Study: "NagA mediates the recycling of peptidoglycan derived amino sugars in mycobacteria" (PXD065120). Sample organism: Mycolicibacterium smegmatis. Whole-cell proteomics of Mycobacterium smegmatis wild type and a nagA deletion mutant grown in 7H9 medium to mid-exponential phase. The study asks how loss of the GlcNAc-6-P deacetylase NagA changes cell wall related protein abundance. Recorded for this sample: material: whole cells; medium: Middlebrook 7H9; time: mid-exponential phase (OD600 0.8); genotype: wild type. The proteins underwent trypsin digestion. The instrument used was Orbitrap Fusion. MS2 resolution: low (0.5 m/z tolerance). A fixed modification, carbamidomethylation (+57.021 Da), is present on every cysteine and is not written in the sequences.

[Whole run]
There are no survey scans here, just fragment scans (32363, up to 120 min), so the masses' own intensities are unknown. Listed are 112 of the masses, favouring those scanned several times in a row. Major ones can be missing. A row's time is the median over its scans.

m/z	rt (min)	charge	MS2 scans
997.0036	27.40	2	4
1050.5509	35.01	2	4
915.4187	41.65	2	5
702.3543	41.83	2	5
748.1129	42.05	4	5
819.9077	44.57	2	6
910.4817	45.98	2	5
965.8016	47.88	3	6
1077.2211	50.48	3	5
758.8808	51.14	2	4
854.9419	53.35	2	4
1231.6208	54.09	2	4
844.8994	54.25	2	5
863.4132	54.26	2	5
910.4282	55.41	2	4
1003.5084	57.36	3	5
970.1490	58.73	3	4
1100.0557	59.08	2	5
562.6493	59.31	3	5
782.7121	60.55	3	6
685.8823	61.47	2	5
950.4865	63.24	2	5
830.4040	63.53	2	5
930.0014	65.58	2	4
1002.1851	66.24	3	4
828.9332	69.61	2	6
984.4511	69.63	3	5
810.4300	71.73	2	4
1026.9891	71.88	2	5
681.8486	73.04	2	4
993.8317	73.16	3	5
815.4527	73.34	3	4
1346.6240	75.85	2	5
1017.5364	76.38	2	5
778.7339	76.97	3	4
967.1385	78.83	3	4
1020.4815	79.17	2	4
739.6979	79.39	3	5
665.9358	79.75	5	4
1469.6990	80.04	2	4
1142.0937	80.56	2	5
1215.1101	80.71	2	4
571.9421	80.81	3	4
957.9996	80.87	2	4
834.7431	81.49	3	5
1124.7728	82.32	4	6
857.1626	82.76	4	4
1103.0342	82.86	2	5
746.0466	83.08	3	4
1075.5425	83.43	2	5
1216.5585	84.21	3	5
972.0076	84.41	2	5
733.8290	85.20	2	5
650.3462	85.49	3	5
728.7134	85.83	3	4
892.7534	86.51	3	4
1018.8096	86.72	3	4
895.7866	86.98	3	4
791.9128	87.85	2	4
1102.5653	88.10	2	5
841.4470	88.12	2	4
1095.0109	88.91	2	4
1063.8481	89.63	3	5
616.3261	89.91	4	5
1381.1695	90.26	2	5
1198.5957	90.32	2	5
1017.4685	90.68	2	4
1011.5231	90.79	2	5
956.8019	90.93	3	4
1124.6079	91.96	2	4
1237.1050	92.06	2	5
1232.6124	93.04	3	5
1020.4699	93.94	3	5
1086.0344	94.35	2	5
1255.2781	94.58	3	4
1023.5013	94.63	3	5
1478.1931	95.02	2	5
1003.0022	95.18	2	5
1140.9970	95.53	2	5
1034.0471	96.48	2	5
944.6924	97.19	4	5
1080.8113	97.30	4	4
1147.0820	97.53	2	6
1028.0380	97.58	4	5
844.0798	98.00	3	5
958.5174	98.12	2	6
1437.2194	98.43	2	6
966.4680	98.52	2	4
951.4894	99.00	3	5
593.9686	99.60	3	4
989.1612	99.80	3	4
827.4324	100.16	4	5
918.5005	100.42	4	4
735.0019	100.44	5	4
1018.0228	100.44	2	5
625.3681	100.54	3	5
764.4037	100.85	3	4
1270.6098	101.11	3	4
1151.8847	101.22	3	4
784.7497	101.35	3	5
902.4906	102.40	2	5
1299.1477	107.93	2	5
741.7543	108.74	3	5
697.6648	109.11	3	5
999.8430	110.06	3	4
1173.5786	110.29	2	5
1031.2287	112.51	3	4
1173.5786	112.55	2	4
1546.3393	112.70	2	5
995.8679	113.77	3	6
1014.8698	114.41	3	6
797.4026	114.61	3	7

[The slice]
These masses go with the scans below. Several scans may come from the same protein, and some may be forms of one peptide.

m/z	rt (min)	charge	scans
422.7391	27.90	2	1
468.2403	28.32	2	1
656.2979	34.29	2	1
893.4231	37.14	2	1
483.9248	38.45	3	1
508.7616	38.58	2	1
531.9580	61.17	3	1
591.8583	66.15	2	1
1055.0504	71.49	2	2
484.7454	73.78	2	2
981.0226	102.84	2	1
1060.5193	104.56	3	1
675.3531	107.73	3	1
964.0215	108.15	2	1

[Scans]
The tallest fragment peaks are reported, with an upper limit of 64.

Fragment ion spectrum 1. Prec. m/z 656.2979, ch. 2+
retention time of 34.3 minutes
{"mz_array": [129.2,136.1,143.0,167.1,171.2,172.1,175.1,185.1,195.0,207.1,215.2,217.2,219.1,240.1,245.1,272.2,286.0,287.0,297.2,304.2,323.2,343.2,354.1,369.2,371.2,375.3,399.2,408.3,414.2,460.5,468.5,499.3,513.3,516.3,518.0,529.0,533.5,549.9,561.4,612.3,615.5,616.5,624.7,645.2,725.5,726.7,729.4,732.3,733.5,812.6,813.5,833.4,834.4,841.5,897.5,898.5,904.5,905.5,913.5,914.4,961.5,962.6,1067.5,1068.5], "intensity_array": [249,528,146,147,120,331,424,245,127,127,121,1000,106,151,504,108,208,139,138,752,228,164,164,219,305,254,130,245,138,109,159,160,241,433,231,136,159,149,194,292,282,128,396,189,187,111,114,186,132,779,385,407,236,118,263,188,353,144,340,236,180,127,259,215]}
Possible peptides:
  MLYATSEPDER | 0.99
Explained peaks: 136.1 = immonium Y, 175.1 = y1, 217.2 = a2, 245.1 = b2, 304.2 = y2, 323.2 = y5++, 408.3 = b3, 516.3 = y4, 645.2 = y5, 732.3 = y6, 833.4 = y7, 834.4 = y7 isotope, 904.5 = y8, 905.5 = y8 isotope, 1067.5 = y9, 1068.5 = y9 isotope

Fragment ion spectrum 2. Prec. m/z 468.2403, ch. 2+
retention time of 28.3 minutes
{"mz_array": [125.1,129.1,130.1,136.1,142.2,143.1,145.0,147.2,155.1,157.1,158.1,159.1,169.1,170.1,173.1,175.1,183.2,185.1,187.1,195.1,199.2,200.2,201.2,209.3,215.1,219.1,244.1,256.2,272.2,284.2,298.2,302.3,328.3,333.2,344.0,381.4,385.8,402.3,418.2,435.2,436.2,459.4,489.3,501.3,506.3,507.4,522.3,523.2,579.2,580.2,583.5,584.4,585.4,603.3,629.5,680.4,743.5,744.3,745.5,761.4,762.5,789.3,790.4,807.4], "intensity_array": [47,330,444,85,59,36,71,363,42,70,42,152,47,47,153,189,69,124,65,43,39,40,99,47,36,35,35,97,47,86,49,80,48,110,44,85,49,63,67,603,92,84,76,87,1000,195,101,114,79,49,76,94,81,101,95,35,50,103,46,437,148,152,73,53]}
Possible peptides:
  RYDAPWK | 0.95
Explained peaks: 129.1 = a1 or y1-H2O, 130.1 = y1-NH3, 136.1 = immonium Y, 147.2 = y1, 159.1 = immonium W, 302.3 = b5++ or b2-H2O, 333.2 = y2, 381.4 = y6-H2O++, 418.2 = b3-NH3, 435.2 = b3, 436.2 = b3 isotope, 459.4 = parent-H2O++, 501.3 = y4, 506.3 = b4, 507.4 = b4 isotope, 603.3 = b5, 761.4 = a6 or y6-H2O, 789.3 = b6, 790.4 = b6 isotope

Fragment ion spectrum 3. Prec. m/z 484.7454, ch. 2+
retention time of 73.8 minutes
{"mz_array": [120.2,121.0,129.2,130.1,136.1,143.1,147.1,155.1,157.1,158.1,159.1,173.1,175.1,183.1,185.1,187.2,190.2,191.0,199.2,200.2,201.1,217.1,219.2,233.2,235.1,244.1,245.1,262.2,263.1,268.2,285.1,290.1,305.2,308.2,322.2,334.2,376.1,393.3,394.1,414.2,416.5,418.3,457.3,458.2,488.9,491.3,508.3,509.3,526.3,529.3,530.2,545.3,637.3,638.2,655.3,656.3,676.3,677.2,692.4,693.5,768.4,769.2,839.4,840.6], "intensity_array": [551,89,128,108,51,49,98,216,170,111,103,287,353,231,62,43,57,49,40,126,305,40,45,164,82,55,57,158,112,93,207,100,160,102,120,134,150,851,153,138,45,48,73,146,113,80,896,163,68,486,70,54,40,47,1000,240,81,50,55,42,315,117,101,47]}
Possible peptides:
  EALFDAFR | 0.99
Explained peaks: 120.2 = immonium F, 157.1 = y1-H2O, 173.1 = a2, 175.1 = y1, 183.1 = b2-H2O, 201.1 = b2, 305.2 = y2-NH3, 322.2 = y2, 393.3 = y3, 394.1 = y3 isotope, 491.3 = y4-NH3, 508.3 = y4, 509.3 = y4 isotope, 637.3 = y5-H2O, 638.2 = y5-NH3, 655.3 = y5, 656.3 = y5 isotope, 768.4 = y6, 769.2 = y6 isotope, 839.4 = y7, 840.6 = y7 isotope

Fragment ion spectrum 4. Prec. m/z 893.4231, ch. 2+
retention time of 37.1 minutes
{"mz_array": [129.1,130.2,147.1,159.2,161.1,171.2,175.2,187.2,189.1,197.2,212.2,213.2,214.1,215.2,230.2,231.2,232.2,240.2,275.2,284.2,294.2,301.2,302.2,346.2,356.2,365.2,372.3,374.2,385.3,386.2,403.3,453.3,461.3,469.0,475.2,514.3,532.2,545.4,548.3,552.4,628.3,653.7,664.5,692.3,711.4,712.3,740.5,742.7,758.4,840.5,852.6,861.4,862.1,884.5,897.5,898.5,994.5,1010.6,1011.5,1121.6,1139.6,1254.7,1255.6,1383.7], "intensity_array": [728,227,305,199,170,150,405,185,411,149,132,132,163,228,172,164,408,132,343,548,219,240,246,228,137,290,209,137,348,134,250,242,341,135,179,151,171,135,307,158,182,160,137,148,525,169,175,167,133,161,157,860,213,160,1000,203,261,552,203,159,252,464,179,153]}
Possible peptides:
  TSLTEDEIGEYSGEKK | 0.99
Explained peaks: 129.1 = y1-H2O, 147.1 = y1, 161.1 = a2, 171.2 = b2-H2O, 189.1 = b2, 275.2 = y2, 284.2 = b3-H2O, 302.2 = b3, 385.3 = b4-H2O, 403.3 = b4, 461.3 = y4, 514.3 = b5-H2O, 532.2 = b5, 548.3 = y5, 692.3 = y12++, 711.4 = y6, 712.3 = y6 isotope, 758.4 = b7-H2O, 840.5 = y7, 884.5 = parent-H2O++, 897.5 = y8, 898.5 = y8 isotope, 1010.6 = y9, 1011.5 = y9 isotope, 1139.6 = y10, 1254.7 = y11, 1255.6 = y11 isotope, 1383.7 = y12

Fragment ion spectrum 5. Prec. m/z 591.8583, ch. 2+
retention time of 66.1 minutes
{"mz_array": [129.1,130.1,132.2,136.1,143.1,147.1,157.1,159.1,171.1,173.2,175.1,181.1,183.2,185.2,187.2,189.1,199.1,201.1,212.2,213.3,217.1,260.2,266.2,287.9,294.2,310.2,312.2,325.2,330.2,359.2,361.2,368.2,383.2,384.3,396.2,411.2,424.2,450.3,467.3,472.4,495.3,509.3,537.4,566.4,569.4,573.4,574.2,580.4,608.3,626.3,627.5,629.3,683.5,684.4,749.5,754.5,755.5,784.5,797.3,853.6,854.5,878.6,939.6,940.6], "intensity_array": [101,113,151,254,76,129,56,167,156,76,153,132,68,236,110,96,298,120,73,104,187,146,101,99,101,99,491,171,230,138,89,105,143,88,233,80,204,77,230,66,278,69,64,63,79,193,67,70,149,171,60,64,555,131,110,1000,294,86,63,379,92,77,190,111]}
Possible peptides:
  ESLVAGGPLVLK | 0.99
Explained peaks: 129.1 = y1-H2O, 130.1 = y1-NH3, 147.1 = y1, 189.1 = a2, 199.1 = b2-H2O, 217.1 = b2, 260.2 = y2, 312.2 = b3-H2O, 330.2 = b3, 359.2 = y3, 411.2 = b4-H2O, 472.4 = y4, 569.4 = y5, 626.3 = y6, 683.5 = y7, 684.4 = y7 isotope, 754.5 = y8, 755.5 = y8 isotope, 853.6 = y9, 854.5 = y9 isotope

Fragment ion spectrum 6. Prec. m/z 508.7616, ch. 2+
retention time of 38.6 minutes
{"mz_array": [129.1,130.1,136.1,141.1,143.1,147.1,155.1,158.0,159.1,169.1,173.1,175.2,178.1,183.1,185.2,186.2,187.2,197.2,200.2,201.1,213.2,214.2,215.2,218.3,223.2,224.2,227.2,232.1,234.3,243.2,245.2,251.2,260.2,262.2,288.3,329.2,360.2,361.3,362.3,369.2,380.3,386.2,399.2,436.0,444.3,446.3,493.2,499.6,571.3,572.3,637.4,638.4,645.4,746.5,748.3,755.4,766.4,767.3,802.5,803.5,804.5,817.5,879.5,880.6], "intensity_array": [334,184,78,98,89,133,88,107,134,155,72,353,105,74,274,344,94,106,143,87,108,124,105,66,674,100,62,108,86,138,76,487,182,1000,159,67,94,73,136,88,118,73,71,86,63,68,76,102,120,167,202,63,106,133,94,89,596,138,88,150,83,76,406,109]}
Possible peptides:
  HLELFDSR | 0.99
Explained peaks: 175.2 = y1, 223.2 = a2, 245.2 = y2-NH3, 251.2 = b2, 262.2 = y2, 360.2 = y3-NH3, 362.3 = b3-H2O, 380.3 = b3, 493.2 = b4, 637.4 = y5, 638.4 = y5 isotope, 755.4 = b6, 766.4 = y6, 767.3 = y6 isotope, 879.5 = y7, 880.6 = y7 isotope

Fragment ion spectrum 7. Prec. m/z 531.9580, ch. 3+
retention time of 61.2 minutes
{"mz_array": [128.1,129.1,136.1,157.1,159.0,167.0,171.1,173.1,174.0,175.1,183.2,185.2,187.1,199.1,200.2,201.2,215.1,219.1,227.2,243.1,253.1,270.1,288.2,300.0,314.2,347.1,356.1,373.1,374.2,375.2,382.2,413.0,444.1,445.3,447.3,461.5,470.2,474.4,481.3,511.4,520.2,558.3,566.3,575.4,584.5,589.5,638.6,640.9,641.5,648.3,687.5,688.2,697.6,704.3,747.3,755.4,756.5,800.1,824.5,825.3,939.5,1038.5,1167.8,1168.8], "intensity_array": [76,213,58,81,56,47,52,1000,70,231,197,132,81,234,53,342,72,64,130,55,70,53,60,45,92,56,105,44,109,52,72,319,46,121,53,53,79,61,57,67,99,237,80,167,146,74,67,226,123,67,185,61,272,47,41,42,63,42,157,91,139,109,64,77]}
Possible peptides:
  TVLLEVDHELAGAAR | 0.99
Explained peaks: 157.1 = y1-H2O, 173.1 = a2, 175.1 = y1, 183.2 = b2-H2O, 201.2 = b2, 314.2 = b3, 356.1 = y4-H2O, 374.2 = y4, 413.0 = y8++, 445.3 = y5, 470.2 = y9++, 520.2 = y10++, 558.3 = y6, 566.3 = b10-H2O++, 575.4 = b10++ or y11-H2O++, 584.5 = y11++, 640.9 = y12++, 687.5 = y7, 697.6 = y13++, 824.5 = y8, 939.5 = y9, 1038.5 = y10

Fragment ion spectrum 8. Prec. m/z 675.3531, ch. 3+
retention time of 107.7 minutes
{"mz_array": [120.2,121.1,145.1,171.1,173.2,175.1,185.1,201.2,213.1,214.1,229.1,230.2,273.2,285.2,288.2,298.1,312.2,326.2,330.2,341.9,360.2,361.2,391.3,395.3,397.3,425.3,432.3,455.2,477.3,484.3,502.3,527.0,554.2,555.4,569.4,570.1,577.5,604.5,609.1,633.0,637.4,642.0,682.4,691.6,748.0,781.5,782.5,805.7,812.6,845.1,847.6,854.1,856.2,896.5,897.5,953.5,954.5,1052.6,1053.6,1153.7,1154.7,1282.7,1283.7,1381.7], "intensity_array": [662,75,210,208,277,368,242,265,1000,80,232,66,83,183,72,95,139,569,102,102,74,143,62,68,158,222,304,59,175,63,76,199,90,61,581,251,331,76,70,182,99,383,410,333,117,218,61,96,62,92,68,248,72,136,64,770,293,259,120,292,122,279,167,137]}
Possible peptides:
  IGFPDIVETVGDVLHAADR | 0.99
Explained peaks: 120.2 = immonium F, 171.1 = b2, 175.1 = y1, 273.2 = y2-NH3, 285.2 = y5++, 341.9 = y6++, 361.2 = y3, 391.3 = y7++, 397.3 = b4-H2O, 432.3 = y4, 477.3 = y9++, 502.3 = a5, 527.0 = y10++, 569.4 = y5, 577.5 = y11++, 633.0 = y12-H2O++, 642.0 = y12++, 682.4 = y6, 691.6 = y13++, 748.0 = y14++, 781.5 = y7, 782.5 = y7 isotope, 805.7 = y15++, 845.1 = y16-H2O++, 854.1 = y16++, 896.5 = y8, 897.5 = y8 isotope, 953.5 = y9, 954.5 = y9 isotope, 1052.6 = y10, 1053.6 = y10 isotope, 1153.7 = y11, 1154.7 = y11 isotope, 1282.7 = y12, 1283.7 = y12 isotope, 1381.7 = y13

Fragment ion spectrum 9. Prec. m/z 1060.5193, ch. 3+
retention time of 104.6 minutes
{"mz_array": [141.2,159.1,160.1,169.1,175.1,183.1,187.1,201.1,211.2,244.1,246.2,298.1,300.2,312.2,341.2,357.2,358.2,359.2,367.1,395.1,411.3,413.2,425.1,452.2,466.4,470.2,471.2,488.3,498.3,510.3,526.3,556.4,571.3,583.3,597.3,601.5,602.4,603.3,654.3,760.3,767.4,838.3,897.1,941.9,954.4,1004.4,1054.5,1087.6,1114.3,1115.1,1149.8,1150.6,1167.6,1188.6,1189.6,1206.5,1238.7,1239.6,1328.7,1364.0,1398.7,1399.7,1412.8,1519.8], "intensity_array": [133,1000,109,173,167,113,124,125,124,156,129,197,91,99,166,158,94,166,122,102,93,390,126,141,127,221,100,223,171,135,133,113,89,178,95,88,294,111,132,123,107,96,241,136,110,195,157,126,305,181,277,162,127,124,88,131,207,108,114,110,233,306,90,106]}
Possible peptides:
  IGWPAEDLAGYVDGEAHPITLEQDGWALR | 0.99
Explained peaks: 159.1 = immonium W, 175.1 = y1, 357.2 = b3, 359.2 = y3 or y6++, 602.4 = y5, 603.3 = y5 isotope, 654.3 = b6, 897.1 = y16++, 941.9 = y26+++, 954.4 = y17++, 1054.5 = parent-H2O+++, 1087.6 = y9, 1114.3 = y20++, 1149.8 = y21++, 1188.6 = y10, 1189.6 = y10 isotope, 1206.5 = y22++, 1364.0 = y25++, 1398.7 = y12

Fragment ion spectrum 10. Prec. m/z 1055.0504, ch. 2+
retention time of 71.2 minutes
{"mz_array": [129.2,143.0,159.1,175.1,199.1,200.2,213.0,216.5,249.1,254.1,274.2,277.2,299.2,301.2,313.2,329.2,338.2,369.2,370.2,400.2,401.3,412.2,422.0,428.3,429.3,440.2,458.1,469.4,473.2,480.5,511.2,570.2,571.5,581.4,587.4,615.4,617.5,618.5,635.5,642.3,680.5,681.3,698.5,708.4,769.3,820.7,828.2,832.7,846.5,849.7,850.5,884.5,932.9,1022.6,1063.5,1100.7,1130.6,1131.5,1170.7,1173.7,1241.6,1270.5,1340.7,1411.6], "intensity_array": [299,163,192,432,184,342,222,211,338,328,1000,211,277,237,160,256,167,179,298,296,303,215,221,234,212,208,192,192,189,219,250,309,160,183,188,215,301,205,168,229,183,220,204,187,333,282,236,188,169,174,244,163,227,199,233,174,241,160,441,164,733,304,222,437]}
Possible peptides:
  AQTGVAAVAVADPAAAEAVGDVR | 0.90
Explained peaks: 175.1 = y1, 200.2 = b2, 274.2 = y2, 301.2 = b3, 428.3 = y4-H2O, 440.2 = b5-NH3, 511.2 = b6-NH3, 571.5 = a7, 581.4 = b7-H2O, 680.5 = b8-H2O, 681.3 = b8-NH3, 698.5 = b8, 769.3 = b9, 850.5 = b10-H2O, 1170.7 = y12, 1241.6 = y13, 1340.7 = y14, 1411.6 = y15

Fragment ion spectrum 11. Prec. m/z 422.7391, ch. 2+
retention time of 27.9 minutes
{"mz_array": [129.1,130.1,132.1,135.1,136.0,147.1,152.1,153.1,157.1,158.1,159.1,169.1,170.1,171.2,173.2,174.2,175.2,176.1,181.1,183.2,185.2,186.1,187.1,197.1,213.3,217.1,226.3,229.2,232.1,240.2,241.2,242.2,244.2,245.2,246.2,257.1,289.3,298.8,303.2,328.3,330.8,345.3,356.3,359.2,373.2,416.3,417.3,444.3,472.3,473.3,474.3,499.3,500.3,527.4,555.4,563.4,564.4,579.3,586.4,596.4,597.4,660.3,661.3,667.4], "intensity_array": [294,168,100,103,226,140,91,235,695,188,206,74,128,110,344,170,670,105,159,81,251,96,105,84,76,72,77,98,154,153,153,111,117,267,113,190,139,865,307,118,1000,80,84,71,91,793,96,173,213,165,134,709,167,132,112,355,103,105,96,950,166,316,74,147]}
Possible peptides:
  IAPM(ox)LGAR | 0.99
Explained peaks: 157.1 = a2 or y1-H2O, 175.2 = y1, 185.2 = b2, 229.2 = y2-NH3, 246.2 = y2, 303.2 = y3, 330.8 = y6++, 416.3 = y4, 417.3 = y4 isotope, 563.4 = y5, 564.4 = y5 isotope, 660.3 = y6, 661.3 = y6 isotope

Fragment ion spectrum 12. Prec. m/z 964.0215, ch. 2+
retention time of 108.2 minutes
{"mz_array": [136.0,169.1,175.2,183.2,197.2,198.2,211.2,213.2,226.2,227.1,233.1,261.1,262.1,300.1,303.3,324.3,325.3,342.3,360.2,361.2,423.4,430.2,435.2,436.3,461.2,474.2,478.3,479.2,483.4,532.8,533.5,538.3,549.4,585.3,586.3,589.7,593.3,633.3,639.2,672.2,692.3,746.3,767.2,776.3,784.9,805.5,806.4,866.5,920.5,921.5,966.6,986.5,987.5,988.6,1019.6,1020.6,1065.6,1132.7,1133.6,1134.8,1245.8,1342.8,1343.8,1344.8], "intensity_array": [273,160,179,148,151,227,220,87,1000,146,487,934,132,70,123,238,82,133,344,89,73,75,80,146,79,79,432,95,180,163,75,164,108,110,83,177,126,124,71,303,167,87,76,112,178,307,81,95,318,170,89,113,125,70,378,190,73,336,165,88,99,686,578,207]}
Possible peptides:
  YPVPQPLLVDIVDTMAR | 0.99
Explained peaks: 175.2 = y1, 233.1 = a2, 261.1 = b2, 342.3 = b3-H2O, 360.2 = b3, 361.2 = b3 isotope, 461.2 = y4-NH3, 478.3 = y4, 479.2 = y4 isotope, 585.3 = b5, 593.3 = y5, 672.2 = y12++, 692.3 = y6, 805.5 = y7, 806.4 = y7 isotope, 920.5 = y8, 921.5 = y8 isotope, 1019.6 = y9, 1020.6 = y9 isotope, 1132.7 = y10, 1133.6 = y10 isotope, 1245.8 = y11, 1342.8 = y12, 1343.8 = y12 isotope

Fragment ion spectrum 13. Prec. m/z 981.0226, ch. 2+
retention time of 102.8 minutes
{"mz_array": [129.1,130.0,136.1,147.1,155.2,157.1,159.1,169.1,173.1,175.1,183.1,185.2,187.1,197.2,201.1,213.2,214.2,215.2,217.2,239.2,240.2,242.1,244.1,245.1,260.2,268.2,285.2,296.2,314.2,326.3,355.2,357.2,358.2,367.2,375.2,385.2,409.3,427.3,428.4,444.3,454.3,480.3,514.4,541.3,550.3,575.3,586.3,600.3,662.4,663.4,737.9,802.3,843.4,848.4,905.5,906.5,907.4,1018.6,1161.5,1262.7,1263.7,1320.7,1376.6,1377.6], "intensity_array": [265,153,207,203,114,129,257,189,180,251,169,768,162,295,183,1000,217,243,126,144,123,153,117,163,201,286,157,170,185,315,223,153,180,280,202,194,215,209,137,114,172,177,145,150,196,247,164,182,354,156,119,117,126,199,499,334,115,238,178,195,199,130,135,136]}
Possible peptides:
  IVLTASGGPFLGWSAEDLK | 0.99
Explained peaks: 129.1 = y1-H2O, 147.1 = y1, 159.1 = immonium W, 185.2 = a2, 213.2 = b2, 242.1 = y2-H2O, 260.2 = y2, 326.3 = b3, 357.2 = y3-H2O, 375.2 = y3, 409.3 = b4-H2O, 427.3 = b4, 480.3 = b5-H2O, 575.3 = y5, 662.4 = y6, 663.4 = y6 isotope, 848.4 = y7, 905.5 = y8, 906.5 = y8 isotope, 1018.6 = y9, 1262.7 = y11, 1376.6 = y13, 1377.6 = y13 isotope

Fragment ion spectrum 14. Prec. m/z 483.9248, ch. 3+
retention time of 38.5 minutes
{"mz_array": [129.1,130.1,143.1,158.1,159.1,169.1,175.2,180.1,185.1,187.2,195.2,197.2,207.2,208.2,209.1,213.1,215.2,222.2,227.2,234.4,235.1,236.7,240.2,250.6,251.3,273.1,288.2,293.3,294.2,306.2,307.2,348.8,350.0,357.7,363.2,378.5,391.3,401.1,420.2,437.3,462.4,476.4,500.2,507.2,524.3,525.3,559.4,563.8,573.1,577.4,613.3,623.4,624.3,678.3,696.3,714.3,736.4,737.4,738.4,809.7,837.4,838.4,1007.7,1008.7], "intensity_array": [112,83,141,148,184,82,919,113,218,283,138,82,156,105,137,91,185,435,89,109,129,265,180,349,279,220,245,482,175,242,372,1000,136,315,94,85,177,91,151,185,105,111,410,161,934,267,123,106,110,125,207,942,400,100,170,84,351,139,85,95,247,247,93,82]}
Possible peptides:
  HPAHGLTLVSFDR | 0.99
Explained peaks: 158.1 = y1-NH3, 175.2 = y1, 207.2 = a2, 222.2 = b4++, 235.1 = b2, 250.6 = b5++, 273.1 = y2-NH3, 306.2 = b3, 307.2 = b6++, 348.8 = b7-H2O++, 357.7 = b7++, 420.2 = y3-NH3, 437.3 = y3, 500.2 = b5, 507.2 = y4-NH3 or b10++, 524.3 = y4, 525.3 = y4 isotope, 573.1 = y10++, 613.3 = b6, 623.4 = y5, 624.3 = y5 isotope, 714.3 = b7, 736.4 = y6, 737.4 = y6 isotope, 837.4 = y7, 1007.7 = y9

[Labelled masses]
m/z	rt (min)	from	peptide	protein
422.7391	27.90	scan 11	IAPM(ox)LGAR	DNA 3'-5' helicase (A0R451)
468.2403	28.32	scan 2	RYDAPWK	DNA 3'-5' helicase (A0R451)
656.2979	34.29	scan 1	MLYATSEPDER	DNA 3'-5' helicase (A0R451)
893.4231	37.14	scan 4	TSLTEDEIGEYSGEKK	DNA 3'-5' helicase (A0R451)
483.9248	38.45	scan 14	HPAHGLTLVSFDR	DNA 3'-5' helicase (A0R451)
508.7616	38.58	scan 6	HLELFDSR	DNA 3'-5' helicase (A0R451)
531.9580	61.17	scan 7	TVLLEVDHELAGAAR	DNA 3'-5' helicase (A0R451)
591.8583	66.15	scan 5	ESLVAGGPLVLK	dxr
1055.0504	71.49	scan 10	AQTGVAAVAVADPAAAEAVGDVR	dxr
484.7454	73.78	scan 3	EALFDAFR	DNA 3'-5' helicase (A0R451)
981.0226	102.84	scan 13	IVLTASGGPFLGWSAEDLK	dxr
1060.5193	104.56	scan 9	IGWPAEDLAGYVDGEAHPITLEQDGWALR	DNA 3'-5' helicase (A0R451)
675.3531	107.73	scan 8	IGFPDIVETVGDVLHAADR	dxr
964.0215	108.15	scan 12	YPVPQPLLVDIVDTMAR	DNA 3'-5' helicase (A0R451)

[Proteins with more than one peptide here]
- Scans 1, 2, 3, 4, 6, 7, 9, 11, 12 and 14: 10 peptides of DNA 3'-5' helicase (MSMEG_5706, A0R451). These scans cover residues 49-63, 112-128, 137-149, 161-168, 191-219, 281-296, 319-326, 380-386, 412-422 and 480-487 of its 585 residues.
- Scans 5, 8, 10 and 13: 4 peptides of 1-deoxy-D-xylulose 5-phosphate reductoisomerase (dxr, A0QVH7). These scans cover residues 59-81, 129-140, 172-190 and 342-360 of its 398 residues.